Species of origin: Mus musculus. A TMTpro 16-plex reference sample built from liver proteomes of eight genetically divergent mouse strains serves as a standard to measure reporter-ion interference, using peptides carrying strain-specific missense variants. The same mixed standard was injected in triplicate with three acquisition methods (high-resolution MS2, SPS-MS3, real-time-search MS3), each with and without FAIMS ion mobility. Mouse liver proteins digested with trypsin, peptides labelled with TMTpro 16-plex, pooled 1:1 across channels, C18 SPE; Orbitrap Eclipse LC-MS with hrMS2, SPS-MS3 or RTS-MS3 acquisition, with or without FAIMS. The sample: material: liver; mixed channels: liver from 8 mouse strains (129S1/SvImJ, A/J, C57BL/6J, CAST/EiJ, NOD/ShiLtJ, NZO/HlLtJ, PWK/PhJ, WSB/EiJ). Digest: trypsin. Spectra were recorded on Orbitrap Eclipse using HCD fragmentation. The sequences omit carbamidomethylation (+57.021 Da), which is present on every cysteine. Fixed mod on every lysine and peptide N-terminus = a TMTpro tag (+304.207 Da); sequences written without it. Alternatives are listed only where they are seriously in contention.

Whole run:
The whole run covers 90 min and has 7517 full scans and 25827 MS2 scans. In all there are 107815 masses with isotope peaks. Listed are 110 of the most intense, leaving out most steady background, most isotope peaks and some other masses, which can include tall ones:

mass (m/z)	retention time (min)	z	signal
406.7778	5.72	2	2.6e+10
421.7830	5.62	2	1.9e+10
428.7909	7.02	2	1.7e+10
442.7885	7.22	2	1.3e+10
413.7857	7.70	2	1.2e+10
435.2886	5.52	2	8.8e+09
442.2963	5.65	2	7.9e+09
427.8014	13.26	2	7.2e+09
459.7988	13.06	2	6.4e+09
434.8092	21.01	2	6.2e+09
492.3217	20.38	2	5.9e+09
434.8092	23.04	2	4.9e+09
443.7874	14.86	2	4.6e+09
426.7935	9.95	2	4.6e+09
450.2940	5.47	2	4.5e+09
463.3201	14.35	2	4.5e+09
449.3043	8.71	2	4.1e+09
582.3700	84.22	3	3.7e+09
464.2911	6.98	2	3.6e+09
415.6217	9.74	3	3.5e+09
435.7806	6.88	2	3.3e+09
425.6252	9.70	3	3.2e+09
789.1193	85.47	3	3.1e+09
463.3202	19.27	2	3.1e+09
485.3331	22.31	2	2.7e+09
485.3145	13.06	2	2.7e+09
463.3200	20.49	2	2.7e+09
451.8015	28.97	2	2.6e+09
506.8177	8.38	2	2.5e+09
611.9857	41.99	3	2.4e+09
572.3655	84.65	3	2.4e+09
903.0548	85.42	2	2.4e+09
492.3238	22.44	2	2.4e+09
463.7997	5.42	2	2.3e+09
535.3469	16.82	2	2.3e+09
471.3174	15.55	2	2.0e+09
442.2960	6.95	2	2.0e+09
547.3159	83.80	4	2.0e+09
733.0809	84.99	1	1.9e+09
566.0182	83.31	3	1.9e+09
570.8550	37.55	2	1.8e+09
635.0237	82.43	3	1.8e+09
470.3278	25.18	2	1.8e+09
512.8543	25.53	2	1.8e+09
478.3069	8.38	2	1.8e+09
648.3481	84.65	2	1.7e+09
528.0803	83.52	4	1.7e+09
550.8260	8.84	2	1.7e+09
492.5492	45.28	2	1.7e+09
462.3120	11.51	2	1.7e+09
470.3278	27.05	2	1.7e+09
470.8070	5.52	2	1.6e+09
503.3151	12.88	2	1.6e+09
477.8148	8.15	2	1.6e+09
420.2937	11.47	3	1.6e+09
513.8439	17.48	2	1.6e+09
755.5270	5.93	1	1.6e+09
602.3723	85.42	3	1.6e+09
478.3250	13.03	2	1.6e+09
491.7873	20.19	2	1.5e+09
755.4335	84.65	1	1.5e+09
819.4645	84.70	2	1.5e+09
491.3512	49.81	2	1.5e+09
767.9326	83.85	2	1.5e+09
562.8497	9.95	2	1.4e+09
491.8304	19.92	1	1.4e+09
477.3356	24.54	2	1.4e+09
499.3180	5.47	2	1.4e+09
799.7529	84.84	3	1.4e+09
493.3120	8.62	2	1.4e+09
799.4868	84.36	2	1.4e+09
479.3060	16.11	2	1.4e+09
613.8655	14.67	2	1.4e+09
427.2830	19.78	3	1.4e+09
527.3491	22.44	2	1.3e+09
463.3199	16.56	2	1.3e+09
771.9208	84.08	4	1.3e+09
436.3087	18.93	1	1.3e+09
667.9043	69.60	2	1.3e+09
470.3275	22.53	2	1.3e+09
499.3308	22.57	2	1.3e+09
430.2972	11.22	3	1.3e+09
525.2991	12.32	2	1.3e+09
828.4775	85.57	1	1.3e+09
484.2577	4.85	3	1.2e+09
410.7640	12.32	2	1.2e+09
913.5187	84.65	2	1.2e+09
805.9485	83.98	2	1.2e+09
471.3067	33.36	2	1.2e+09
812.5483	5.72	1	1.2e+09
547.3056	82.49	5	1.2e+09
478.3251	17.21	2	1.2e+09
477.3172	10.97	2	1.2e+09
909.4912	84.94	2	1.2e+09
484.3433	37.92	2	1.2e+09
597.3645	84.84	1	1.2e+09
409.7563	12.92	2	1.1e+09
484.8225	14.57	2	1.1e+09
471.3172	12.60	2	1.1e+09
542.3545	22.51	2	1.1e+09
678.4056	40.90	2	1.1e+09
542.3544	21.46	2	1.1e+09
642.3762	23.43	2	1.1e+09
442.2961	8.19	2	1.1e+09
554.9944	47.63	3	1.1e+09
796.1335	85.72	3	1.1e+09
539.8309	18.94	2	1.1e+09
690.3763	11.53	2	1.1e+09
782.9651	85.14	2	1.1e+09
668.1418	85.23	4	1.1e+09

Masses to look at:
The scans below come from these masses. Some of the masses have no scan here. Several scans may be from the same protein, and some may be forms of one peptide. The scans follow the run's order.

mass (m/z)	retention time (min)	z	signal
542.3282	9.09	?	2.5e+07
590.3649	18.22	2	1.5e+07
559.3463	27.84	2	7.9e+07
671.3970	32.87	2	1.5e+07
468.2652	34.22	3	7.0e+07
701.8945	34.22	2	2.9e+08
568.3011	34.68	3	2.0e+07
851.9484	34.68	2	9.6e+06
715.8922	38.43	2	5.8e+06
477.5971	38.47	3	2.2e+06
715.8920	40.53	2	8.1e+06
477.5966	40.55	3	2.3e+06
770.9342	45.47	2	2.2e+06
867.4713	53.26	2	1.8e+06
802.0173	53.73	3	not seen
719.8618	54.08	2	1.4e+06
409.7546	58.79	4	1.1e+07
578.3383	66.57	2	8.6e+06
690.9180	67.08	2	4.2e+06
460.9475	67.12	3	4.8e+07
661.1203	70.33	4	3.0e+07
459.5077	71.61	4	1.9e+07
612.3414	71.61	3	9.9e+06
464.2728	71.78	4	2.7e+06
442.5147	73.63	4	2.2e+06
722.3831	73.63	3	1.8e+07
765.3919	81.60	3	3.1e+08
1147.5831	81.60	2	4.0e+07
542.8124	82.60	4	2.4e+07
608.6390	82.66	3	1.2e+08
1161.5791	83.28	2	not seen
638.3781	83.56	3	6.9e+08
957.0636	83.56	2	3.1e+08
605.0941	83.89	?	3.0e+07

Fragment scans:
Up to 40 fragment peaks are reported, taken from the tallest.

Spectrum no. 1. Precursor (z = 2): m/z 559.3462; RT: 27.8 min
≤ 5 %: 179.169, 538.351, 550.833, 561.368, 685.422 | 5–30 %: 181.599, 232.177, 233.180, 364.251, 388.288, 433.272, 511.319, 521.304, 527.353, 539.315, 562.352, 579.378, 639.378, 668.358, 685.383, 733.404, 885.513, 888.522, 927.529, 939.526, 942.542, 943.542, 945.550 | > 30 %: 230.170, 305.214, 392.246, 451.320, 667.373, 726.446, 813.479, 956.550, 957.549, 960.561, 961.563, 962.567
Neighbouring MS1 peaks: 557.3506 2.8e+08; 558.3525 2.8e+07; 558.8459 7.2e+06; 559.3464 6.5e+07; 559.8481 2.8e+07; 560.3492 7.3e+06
Candidate peptides: unassigned

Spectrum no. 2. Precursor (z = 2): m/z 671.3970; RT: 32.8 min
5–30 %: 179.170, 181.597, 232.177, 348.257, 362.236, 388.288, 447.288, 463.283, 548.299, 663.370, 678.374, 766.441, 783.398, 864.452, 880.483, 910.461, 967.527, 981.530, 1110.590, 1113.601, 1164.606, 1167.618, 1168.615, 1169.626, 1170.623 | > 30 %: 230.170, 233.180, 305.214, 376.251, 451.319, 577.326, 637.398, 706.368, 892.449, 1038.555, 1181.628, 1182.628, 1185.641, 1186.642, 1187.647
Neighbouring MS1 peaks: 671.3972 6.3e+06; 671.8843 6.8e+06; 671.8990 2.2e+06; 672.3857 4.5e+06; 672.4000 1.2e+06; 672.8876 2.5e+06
Candidate peptides: no confident match

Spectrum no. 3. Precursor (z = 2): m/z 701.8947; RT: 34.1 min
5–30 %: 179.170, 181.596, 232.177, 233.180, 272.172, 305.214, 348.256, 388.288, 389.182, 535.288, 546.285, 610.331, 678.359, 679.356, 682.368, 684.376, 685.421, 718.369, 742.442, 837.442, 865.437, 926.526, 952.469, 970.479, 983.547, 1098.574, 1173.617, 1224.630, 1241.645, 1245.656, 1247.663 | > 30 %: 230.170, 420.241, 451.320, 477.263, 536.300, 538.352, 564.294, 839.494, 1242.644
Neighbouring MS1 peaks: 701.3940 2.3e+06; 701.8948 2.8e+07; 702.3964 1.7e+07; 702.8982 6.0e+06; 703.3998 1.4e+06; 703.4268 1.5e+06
Candidate peptides:
- DGSPGFSK (high)
Interpreted peaks:
* 305.214 = tag ion
* 389.182 = int(SPGF)
* 420.241 = b1
* 451.320 = y1
* 477.263 = b2
* 536.300 = a3
* 538.352 = y2
* 546.285 = b3-H2O
* 564.294 = b3
* 685.421 = y3
* 718.369 = b5
* 742.442 = y4
* 837.442 = a6
* 839.494 = y5
* 865.437 = b6
* 926.526 = y6
* 952.469 = b7
* 983.547 = y7

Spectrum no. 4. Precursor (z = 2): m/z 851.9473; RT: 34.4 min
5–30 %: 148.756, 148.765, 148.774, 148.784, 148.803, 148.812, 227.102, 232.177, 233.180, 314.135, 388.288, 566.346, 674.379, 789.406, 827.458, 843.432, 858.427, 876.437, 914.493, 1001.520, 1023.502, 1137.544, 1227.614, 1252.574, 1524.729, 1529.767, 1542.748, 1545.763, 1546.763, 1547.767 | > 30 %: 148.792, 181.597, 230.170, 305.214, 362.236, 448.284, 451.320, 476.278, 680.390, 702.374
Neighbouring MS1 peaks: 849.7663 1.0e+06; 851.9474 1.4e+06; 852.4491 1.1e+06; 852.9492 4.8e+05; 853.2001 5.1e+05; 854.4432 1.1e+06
Candidate peptides:
- GNPESSFNDK (high)
Interpreted peaks:
* 227.102 = int(PE)
* 305.214 = tag ion
* 314.135 = int(PES)
* 362.236 = b1
* 448.284 = a2
* 451.320 = y1
* 476.278 = b2
* 566.346 = y2
* 674.379 = a4
* 680.390 = y3
* 702.374 = b4
* 789.406 = b5
* 827.458 = y4
* 843.432 = precursor-NH3++
* 858.427 = b6-H2O
* 876.437 = b6
* 914.493 = y5
* 1001.520 = y6
* 1023.502 = b7
* 1137.544 = b8
* 1227.614 = y8
* 1252.574 = b9

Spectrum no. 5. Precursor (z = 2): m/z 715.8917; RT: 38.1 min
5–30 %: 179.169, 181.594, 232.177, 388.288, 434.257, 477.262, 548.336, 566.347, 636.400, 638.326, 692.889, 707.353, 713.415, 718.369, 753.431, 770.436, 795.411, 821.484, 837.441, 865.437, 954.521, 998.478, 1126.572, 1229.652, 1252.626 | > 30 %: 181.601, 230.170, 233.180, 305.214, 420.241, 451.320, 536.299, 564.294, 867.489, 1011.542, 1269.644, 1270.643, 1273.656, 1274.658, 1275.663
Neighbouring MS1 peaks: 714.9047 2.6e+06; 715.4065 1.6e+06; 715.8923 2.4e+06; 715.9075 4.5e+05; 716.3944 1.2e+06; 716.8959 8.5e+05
Compared with scan 3, this peptide measures about 27.99 Da heavier. Shared peaks include that scan's b1, b2, b3, b5, b6 and y1. Moved by the same mass: scan 3's y2 to 566.347, y3 to 713.415, y4 to 770.436, y5 to 867.489, y6 to 954.521.
Candidate peptides:
- DGSPGFS[Formyl]K (fairly high)
Interpreted peaks:
* 305.214 = tag ion
* 420.241 = b1
* 451.320 = y1
* 477.262 = b2
* 536.299 = a3
* 548.336 = y2-H2O
* 564.294 = b3
* 566.347 = y2
* 713.415 = y3
* 718.369 = b5
* 770.436 = y4
* 837.441 = a6
* 865.437 = b6
* 867.489 = y5
* 954.521 = y6
* 1011.542 = y7

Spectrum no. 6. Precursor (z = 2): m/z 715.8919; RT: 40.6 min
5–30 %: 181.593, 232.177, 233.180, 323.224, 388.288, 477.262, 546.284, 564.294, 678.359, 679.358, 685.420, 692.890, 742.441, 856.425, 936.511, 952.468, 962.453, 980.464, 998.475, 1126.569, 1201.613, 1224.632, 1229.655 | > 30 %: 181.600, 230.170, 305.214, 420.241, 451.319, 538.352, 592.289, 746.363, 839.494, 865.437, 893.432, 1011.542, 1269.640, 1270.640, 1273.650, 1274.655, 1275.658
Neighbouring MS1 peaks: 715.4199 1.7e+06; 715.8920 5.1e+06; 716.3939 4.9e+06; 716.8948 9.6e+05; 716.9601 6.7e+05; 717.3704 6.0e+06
The same precursor as scan 5, but 2 min later. A modification may sit on another residue here, which would move the fragments between the two sites. The peaks in common include that scan's b1, b2, y1 and y7.
Candidate peptides:
- DGS[Formyl]PGFSK (fairly high)
Interpreted peaks:
* 305.214 = tag ion
* 420.241 = b1
* 451.319 = y1
* 477.262 = b2
* 538.352 = y2
* 564.294 = a3
* 592.289 = b3
* 685.420 = y3
* 742.441 = y4
* 746.363 = b5
* 839.494 = y5
* 865.437 = a6
* 893.432 = b6
* 936.511 = y6-H2O
* 952.468 = a7
* 962.453 = b7-H2O
* 980.464 = b7
* 1011.542 = y7

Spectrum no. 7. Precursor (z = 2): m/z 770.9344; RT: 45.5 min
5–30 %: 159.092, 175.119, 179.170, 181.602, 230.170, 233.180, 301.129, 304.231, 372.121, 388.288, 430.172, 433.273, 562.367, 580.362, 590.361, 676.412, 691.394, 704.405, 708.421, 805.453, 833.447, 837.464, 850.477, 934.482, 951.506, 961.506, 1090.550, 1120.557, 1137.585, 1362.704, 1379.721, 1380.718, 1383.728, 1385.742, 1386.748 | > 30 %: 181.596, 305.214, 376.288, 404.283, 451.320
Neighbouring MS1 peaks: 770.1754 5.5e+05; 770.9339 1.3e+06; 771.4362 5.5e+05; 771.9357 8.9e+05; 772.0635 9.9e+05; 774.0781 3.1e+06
Candidate peptides:
- VWNEQEK (high)
Interpreted peaks:
* 159.092 = W immonium
* 301.129 = int(WN)
* 305.214 = tag ion
* 376.288 = a1
* 404.283 = b1
* 430.172 = int(WNE)
* 451.320 = y1
* 562.367 = a2
* 580.362 = y2
* 590.361 = b2
* 676.412 = a3
* 691.394 = y3-NH3
* 704.405 = b3
* 708.421 = y3
* 805.453 = a4
* 833.447 = b4
* 837.464 = y4
* 934.482 = y5-NH3
* 951.506 = y5
* 961.506 = b5
* 1090.550 = b6
* 1120.557 = y6-NH3
* 1137.585 = y6

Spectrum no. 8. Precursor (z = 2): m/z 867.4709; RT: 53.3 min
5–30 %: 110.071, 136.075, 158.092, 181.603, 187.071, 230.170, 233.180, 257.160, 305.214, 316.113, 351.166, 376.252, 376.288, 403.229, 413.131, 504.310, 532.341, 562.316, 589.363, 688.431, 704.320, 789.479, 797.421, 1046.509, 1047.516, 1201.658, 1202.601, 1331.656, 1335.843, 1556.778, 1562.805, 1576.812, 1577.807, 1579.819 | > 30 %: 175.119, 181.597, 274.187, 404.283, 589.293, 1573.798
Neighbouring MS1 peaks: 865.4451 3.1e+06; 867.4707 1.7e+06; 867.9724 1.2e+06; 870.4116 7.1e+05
Candidate peptides:
- VQGVTLQDGEEVR (high)
Interpreted peaks:
* 158.092 = y1-NH3
* 175.119 = y1
* 187.071 = int(GE)
* 257.160 = y2-NH3
* 274.187 = y2
* 305.214 = tag ion
* 316.113 = int(GEE)
* 376.288 = a1
* 403.229 = y3
* 404.283 = b1
* 532.341 = b2
* 589.293 = y5
* 589.363 = b3
* 688.431 = b4
* 704.320 = y6
* 789.479 = b5
* 1046.509 = y9
* 1202.601 = y11

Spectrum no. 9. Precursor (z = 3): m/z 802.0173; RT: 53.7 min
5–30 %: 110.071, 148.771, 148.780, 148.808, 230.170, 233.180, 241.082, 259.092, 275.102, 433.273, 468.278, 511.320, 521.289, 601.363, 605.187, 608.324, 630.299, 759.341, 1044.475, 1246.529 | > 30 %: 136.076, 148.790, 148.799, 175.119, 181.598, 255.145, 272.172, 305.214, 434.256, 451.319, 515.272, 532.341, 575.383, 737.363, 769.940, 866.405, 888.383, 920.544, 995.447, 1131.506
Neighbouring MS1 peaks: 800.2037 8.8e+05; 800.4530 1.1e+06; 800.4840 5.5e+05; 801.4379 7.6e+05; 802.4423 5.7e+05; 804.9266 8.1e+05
Candidate peptides:
- ESSEEEYDSGVEEDGWPR (high)
Interpreted peaks:
* 136.076 = Y immonium
* 175.119 = y1
* 241.082 = int(EE-H2O)
* 255.145 = y2-NH3
* 259.092 = int(EE)
* 272.172 = y2
* 305.214 = tag ion
* 434.256 = b1
* 515.272 = y4
* 521.289 = b2
* 608.324 = b3
* 630.299 = y5
* 737.363 = b4
* 759.341 = y6
* 866.405 = b5
* 888.383 = y7
* 995.447 = b6
* 1044.475 = y9
* 1131.506 = y10
* 1246.529 = y11

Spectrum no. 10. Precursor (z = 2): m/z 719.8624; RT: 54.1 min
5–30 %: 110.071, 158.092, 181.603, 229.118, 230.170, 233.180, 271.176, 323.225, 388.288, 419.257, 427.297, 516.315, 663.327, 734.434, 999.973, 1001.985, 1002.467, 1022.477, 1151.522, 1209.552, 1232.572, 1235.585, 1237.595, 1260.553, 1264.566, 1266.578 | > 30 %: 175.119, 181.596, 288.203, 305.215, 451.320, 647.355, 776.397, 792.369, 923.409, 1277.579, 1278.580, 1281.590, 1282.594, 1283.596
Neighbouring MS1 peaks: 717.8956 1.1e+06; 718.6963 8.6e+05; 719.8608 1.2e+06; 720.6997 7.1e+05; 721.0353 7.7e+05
Candidate peptides:
- NT[Formyl]DEMVELR (fairly high)
Interpreted peaks:
* 158.092 = y1-NH3
* 175.119 = y1
* 229.118 = int(VE)
* 271.176 = y2-NH3
* 288.203 = y2
* 305.215 = tag ion
* 419.257 = b1
* 516.315 = y4
* 647.355 = y5
* 663.327 = b3
* 776.397 = y6
* 792.369 = b4
* 923.409 = b5
* 1022.477 = b6
* 1151.522 = b7

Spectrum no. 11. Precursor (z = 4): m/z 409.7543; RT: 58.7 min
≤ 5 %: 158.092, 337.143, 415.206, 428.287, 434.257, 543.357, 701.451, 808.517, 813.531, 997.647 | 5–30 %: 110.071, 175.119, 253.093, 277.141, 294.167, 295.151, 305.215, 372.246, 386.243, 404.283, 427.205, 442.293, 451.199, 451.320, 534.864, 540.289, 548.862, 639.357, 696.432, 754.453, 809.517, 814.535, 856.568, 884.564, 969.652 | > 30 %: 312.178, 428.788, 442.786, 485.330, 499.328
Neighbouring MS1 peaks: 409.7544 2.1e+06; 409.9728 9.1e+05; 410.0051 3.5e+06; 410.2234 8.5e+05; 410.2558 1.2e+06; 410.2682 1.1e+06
Candidate peptides:
- VRPGGLLVIDHR (high)
Interpreted peaks:
* 110.071 = H immonium
* 158.092 = y1-NH3
* 175.119 = y1
* 253.093 = int(DH)
* 294.167 = y2-H2O
* 295.151 = y2-NH3
* 305.215 = tag ion
* 312.178 = y2
* 386.243 = b5++
* 404.283 = b1
* 427.205 = y3
* 442.786 = b6++
* 499.328 = b7++
* 540.289 = y4
* 543.357 = b2-NH3
* 548.862 = b8++
* 639.357 = y5
* 754.453 = b5-NH3
* 856.568 = a6
* 884.564 = b6
* 969.652 = a7
* 997.647 = b7

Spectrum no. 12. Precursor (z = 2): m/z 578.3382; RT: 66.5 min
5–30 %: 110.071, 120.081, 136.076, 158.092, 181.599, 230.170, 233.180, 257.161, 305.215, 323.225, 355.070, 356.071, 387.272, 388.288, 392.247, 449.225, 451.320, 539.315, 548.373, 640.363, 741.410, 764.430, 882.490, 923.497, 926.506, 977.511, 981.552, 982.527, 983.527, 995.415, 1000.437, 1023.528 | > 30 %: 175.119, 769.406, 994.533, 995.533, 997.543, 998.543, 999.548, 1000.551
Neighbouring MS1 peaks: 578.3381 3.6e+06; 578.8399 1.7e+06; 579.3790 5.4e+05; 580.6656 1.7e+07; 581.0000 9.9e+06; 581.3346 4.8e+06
Candidate peptides:
- SFTELVR (high)
Interpreted peaks:
* 120.081 = F immonium
* 158.092 = y1-NH3
* 175.119 = y1
* 257.161 = y2-NH3
* 305.215 = tag ion
* 387.272 = y3
* 392.247 = b1
* 539.315 = b2
* 640.363 = b3
* 741.410 = a4
* 764.430 = y6
* 769.406 = b4
* 882.490 = b5
* 981.552 = b6

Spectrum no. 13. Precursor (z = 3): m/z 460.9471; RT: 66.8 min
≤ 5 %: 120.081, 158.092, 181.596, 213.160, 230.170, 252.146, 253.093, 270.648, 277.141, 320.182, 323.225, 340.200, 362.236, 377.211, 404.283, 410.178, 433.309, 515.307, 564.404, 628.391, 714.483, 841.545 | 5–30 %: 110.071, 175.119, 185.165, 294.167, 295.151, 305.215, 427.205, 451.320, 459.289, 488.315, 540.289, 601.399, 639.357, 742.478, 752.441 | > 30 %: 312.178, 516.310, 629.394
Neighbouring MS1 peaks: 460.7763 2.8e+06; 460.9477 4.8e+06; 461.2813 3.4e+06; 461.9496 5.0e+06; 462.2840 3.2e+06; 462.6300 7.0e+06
Compared with scan 11, this peptide measures about 255.17 Da lighter. Shared peaks include that scan's y1, y2, y3, y4 and y5. Shifted by that mass: that scan's b6 to 629.394 (b4 here), b7 to 742.478 (b5 here).
Candidate peptides:
- PGGLLVIDHR (high)
Interpreted peaks:
* 110.071 = H immonium
* 158.092 = y1-NH3
* 175.119 = y1
* 185.165 = int(LV-CO)
* 213.160 = int(LV)
* 253.093 = int(DH)
* 270.648 = y4++
* 294.167 = y2-H2O
* 295.151 = y2-NH3
* 305.215 = tag ion
* 312.178 = y2
* 320.182 = y5++
* 410.178 = y3-NH3
* 427.205 = y3
* 459.289 = b2
* 488.315 = a3
* 516.310 = b3
* 540.289 = y4
* 601.399 = a4
* 629.394 = b4
* 639.357 = y5
* 714.483 = a5
* 742.478 = b5
* 752.441 = y6
* 841.545 = b6

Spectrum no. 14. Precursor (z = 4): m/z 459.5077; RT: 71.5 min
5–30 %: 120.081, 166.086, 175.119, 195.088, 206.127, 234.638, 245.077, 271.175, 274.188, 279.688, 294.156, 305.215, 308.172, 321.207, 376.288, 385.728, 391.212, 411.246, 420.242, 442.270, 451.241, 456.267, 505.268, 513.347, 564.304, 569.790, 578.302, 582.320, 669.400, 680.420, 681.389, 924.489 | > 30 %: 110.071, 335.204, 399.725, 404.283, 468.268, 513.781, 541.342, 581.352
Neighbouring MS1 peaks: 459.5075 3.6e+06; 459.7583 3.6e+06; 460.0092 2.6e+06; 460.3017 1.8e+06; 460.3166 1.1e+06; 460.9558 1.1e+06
Candidate peptides:
- VHQEIDEVIGHVR (high)
Interpreted peaks:
* 110.071 = H immonium
* 175.119 = y1
* 195.088 = int(GH)
* 206.127 = y3++
* 234.638 = y4++
* 245.077 = int(DE)
* 271.175 = b2++
* 274.188 = y2
* 294.156 = int(GHV)
* 305.215 = tag ion
* 308.172 = int(IGH)
* 335.204 = b3++
* 376.288 = a1
* 391.212 = b4-NH3++
* 399.725 = b4++
* 404.283 = b1
* 411.246 = y3
* 451.241 = y4-NH3
* 456.267 = b5++
* 468.268 = y4
* 505.268 = b6-NH3++
* 513.347 = a2
* 513.781 = b6++
* 541.342 = b2
* 569.790 = b7-NH3++
* 578.302 = b7++
* 581.352 = y5
* 669.400 = b3
* 680.420 = y6
* 924.489 = y8

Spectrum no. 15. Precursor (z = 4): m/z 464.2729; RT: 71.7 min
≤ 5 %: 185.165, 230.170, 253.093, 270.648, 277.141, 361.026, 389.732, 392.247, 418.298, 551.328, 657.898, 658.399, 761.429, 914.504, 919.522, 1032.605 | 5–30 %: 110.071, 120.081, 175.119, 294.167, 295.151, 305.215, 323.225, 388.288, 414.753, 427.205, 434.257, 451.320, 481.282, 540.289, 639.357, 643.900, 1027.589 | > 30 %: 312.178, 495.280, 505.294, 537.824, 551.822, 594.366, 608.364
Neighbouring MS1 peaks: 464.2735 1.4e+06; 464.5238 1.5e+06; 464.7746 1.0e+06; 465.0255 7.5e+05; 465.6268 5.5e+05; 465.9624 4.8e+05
Against scan 11, the neutral mass is about 218.07 Da heavier. Recurring here: scan 11's y1, y2, y3, y4 and y5. Moved by the same mass, divided by the ion's charge: that scan's b5++ to 495.280 (b7++ here), b6++ to 551.822 (b8++ here), b7++ to 608.364 (b9++ here), b8++ to 657.898 (b10++ here).
Candidate peptides:
- SMVRPGGLLVIDHR (high)
Interpreted peaks:
* 110.071 = H immonium
* 175.119 = y1
* 253.093 = int(DH)
* 270.648 = y4++
* 294.167 = y2-H2O
* 295.151 = y2-NH3
* 305.215 = tag ion
* 312.178 = y2
* 389.732 = b4++
* 392.247 = b1
* 427.205 = y3
* 481.282 = y9-H2O++
* 495.280 = b7++
* 540.289 = y4
* 551.822 = b8++
* 594.366 = a3
* 608.364 = b9++
* 639.357 = y5
* 657.898 = b10++
* 658.399 = b10++ isotope
* 761.429 = b4-NH3

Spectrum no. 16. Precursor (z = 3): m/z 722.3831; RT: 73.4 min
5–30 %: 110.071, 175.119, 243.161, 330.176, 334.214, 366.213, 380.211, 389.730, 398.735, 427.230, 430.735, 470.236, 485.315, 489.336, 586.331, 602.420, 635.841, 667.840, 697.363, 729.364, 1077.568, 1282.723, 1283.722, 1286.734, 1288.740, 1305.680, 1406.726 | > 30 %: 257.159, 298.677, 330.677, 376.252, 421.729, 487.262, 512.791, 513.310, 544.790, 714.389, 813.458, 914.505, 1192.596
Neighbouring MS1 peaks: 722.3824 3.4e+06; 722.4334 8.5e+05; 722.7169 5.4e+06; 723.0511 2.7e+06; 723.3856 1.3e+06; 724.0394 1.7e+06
Candidate peptides:
- AHM[Oxidation]VTLDYTVQVPGTGR (high)
Interpreted peaks:
* 110.071 = H immonium
* 175.119 = y1
* 257.159 = b2++
* 330.677 = b3++
* 376.252 = b1
* 380.211 = b4++
* 421.729 = b5-H2O++
* 430.735 = b5++
* 470.236 = y5-NH3
* 485.315 = a2
* 487.262 = y5
* 513.310 = b2
* 544.790 = b7++
* 586.331 = y6
* 667.840 = b9-H2O++
* 697.363 = y7-NH3
* 714.389 = y7
* 813.458 = y8
* 914.505 = y9
* 1077.568 = y10
* 1192.596 = y11
* 1305.680 = y12
* 1406.726 = y13

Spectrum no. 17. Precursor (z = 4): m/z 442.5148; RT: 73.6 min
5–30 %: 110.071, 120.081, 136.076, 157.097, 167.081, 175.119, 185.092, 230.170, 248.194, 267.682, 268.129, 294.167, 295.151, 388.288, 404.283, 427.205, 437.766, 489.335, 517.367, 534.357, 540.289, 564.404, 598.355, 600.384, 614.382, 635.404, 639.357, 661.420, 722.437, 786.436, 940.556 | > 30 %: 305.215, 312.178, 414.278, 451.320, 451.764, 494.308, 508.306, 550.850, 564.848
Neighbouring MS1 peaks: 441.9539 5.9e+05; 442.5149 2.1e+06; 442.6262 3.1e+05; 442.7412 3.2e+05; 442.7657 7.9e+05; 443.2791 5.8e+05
Compared with scan 15, this peptide measures about 87.03 Da lighter. The peaks in common include scan 15's y1, y2, y3, y4 and y5. Shifted by that mass, divided by the ion's charge: scan 15's b7++ to 451.764 (b6++ here), b8++ to 508.306 (b7++ here), b9++ to 564.848 (b8++ here), b10++ to 614.382 (b9++ here).
Candidate peptides:
- MVRPGGLLVIDHR (high)
Interpreted peaks:
* 110.071 = H immonium
* 175.119 = y1
* 294.167 = y2-H2O
* 295.151 = y2-NH3
* 305.215 = tag ion
* 312.178 = y2
* 427.205 = y3
* 451.764 = b6++
* 508.306 = b7++
* 540.289 = y4
* 564.848 = b8++
* 614.382 = b9++
* 639.357 = y5

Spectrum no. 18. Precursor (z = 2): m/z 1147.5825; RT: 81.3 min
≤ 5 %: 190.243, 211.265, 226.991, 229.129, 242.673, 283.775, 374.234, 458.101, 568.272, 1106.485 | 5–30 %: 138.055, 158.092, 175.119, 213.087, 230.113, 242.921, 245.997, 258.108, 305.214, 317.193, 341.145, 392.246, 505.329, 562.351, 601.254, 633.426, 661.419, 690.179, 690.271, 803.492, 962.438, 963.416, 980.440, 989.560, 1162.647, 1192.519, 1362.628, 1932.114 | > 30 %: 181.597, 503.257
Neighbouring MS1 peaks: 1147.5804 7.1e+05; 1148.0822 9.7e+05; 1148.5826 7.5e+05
Candidate peptides:
- SLGVAAEGLPDQYADGEAAR (high)
Interpreted peaks:
* 158.092 = y1-NH3
* 175.119 = y1
* 213.087 = int(PD)
* 229.129 = y2-NH3
* 258.108 = int(AEG)
* 305.214 = tag ion
* 317.193 = y3
* 341.145 = int(PDQ)
* 392.246 = b1
* 503.257 = y5
* 505.329 = b2
* 562.351 = b3
* 601.254 = y6-NH3
* 633.426 = a4
* 661.419 = b4
* 690.271 = int(PDQYAD)
* 803.492 = b6
* 962.438 = y9-H2O
* 963.416 = y9-NH3
* 980.440 = y9
* 989.560 = b8
* 1192.519 = y11
* 1362.628 = y13

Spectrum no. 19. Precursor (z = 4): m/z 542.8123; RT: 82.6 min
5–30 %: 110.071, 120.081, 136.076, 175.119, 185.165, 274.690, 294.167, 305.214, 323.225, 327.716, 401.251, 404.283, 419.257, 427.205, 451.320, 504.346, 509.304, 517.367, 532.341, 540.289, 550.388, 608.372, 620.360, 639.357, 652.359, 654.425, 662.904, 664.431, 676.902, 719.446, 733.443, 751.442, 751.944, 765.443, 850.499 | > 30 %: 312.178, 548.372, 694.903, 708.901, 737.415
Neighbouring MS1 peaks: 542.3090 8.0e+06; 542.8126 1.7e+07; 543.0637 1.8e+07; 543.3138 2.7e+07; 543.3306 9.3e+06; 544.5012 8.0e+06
Compared with scan 15, this peptide measures about 314.16 Da heavier. Shared peaks include scan 15's y1, y2, y3, y4 and y5. Moved by the same mass, divided by the ion's charge: that scan's b7++ to 652.359 (b10++ here), b8++ to 708.901 (b11++ here), b9++ to 765.443 (b12++ here).
Candidate peptides:
- NIASM[Oxidation]VRPGGLLVIDHR (fairly high)
Interpreted peaks:
* 110.071 = H immonium
* 175.119 = y1
* 294.167 = y2-H2O
* 305.214 = tag ion
* 312.178 = y2
* 419.257 = b1
* 427.205 = y3
* 504.346 = a2
* 532.341 = b2
* 540.289 = y4
* 639.357 = y5
* 652.359 = b10++
* 708.901 = b11++
* 765.443 = b12++

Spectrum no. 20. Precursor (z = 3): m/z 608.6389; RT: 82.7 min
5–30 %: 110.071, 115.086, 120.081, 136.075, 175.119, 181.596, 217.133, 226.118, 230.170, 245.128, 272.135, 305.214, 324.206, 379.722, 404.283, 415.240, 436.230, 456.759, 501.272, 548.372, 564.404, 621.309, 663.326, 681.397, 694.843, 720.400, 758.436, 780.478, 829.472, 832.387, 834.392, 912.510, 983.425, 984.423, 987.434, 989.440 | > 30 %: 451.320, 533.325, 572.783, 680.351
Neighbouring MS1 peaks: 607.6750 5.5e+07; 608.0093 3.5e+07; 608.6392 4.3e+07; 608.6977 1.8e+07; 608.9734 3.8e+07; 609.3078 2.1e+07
Candidate peptides:
- RFEYEDPFFNR (fairly high)
Interpreted peaks:
* 120.081 = F immonium
* 136.075 = Y immonium
* 175.119 = y1
* 272.135 = y2-NH3
* 305.214 = tag ion
* 436.230 = y3
* 572.783 = b6++
* 621.309 = b7++
* 663.326 = y5-NH3
* 680.351 = y5
* 694.843 = b8++
* 720.400 = b3-NH3

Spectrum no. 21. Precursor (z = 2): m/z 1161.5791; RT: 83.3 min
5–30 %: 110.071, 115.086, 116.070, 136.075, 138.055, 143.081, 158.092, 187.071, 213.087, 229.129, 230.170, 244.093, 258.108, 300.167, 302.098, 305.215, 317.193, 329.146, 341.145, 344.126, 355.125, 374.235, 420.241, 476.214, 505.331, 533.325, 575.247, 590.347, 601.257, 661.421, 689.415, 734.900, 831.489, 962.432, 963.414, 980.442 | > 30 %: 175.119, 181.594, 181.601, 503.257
Candidate peptides:
- S[Formyl]LGVAAEGLPDQYADGEAAR (low)
Interpreted peaks:
* 115.086 = int(AA-CO)
* 136.075 = Y immonium
* 143.081 = int(AA)
* 158.092 = y1-NH3
* 175.119 = y1
* 187.071 = int(EG)
* 213.087 = int(PD)
* 229.129 = y2-NH3
* 244.093 = int(DQ)
* 258.108 = int(AEG)
* 300.167 = y3-NH3
* 302.098 = int(DGE)
* 305.215 = tag ion
* 317.193 = y3
* 329.146 = int(AAEG)
* 341.145 = int(PDQ)
* 420.241 = b1
* 503.257 = y5
* 505.331 = a2
* 533.325 = b2
* 575.247 = int(PDQYA)
* 590.347 = b3
* 601.257 = y6-NH3
* 661.421 = a4
* 689.415 = b4
* 831.489 = b6
* 962.432 = y9-H2O
* 963.414 = y9-NH3
* 980.442 = y9

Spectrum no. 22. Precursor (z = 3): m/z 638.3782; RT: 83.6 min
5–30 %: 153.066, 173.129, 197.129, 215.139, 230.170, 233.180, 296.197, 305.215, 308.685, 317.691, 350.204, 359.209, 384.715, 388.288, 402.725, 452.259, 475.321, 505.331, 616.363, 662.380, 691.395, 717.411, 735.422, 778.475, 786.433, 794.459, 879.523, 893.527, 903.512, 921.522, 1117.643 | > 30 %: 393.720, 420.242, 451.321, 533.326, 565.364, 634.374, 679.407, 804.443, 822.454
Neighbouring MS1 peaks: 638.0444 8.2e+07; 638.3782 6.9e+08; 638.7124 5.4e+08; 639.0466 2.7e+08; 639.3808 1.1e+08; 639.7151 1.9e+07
Candidate peptides:
- DITTSVLTVNNK (high)
Interpreted peaks:
* 197.129 = int(IT-H2O)
* 215.139 = int(IT)
* 305.215 = tag ion
* 420.242 = b1
* 451.321 = y1
* 505.331 = a2
* 533.326 = b2
* 565.364 = y2
* 616.363 = b3-H2O
* 634.374 = b3
* 662.380 = y3-NH3
* 679.407 = y3
* 717.411 = b4-H2O
* 735.422 = b4
* 778.475 = y4
* 794.459 = a5
* 804.443 = b5-H2O
* 822.454 = b5
* 879.523 = y5
* 893.527 = a6
* 903.512 = b6-H2O
* 921.522 = b6
* 1117.643 = b8-H2O

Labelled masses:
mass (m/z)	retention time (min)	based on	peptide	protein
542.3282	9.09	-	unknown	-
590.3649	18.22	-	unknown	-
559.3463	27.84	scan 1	unknown	-
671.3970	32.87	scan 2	unknown	-
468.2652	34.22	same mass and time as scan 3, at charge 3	DGSPGFSK	Gnmt
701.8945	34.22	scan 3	DGSPGFSK	Gnmt
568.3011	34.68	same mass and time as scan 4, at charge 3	GNPESSFNDK	Cyp2d26
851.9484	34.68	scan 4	GNPESSFNDK	Cyp2d26
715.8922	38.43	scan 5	DGSPGFS[Formyl]K	Gnmt
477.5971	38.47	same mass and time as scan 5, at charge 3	DGSPGFS[Formyl]K	Gnmt
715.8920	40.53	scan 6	DGS[Formyl]PGFSK	Gnmt
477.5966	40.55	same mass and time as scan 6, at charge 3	DGS[Formyl]PGFSK	Gnmt
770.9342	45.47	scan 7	VWNEQEK	Pyroxd2
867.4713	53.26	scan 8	VQGVTLQDGEEVR	Pyroxd2
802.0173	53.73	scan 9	ESSEEEYDSGVEEDGWPR	Clpx
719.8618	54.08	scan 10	NT[Formyl]DEMVELR	Hnrnpk
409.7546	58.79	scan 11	VRPGGLLVIDHR	Gnmt
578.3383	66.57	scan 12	SFTELVR	Gnmt
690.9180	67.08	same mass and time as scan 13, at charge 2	PGGLLVIDHR	Gnmt
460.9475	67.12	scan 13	PGGLLVIDHR	Gnmt
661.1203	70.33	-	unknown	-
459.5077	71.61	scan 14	VHQEIDEVIGHVR	Cyp2d26
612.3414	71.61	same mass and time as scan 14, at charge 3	VHQEIDEVIGHVR	Cyp2d26
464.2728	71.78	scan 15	SMVRPGGLLVIDHR	Gnmt
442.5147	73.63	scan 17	MVRPGGLLVIDHR	Gnmt
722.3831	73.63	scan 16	AHM[Oxidation]VTLDYTVQVPGTGR	Gnmt
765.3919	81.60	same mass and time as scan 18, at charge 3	SLGVAAEGLPDQYADGEAAR	Gnmt
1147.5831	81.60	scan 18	SLGVAAEGLPDQYADGEAAR	Gnmt
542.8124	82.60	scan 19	NIASM[Oxidation]VRPGGLLVIDHR	Gnmt
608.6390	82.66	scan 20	RFEYEDPFFNR	Cyp2d26
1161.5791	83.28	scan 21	S[Formyl]LGVAAEGLPDQYADGEAAR (only a guess)	Gnmt, if the peptide is right
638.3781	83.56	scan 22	DITTSVLTVNNK	Gnmt
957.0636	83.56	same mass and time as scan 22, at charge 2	DITTSVLTVNNK	Gnmt
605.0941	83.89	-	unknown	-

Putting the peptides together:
- Scans 3, 5, 6, 11, 12, 13, 15, 16, 17, 18, 19 and 22: 10 peptides of Glycine N-methyltransferase (Gnmt, Q9QXF8). These scans cover residues 10-29, 160-176, 202-238 and 250-256 of its 293 residues. Scan 21 may belong here too.
- Scans 4, 14 and 20: 3 peptides of Cytochrome P450 2D26 (Cyp2d26, Q8CIM7). These scans cover residues 197-207, 287-296 and 334-346 of its 500 residues.
- Scans 7 and 8: 2 peptides of Pyridine nucleotide-disulfide oxidoreductase domain-containing protein 2 (Pyroxd2, B9EIT1). These scans cover residues 322-334 and 470-476 of its 581 residues.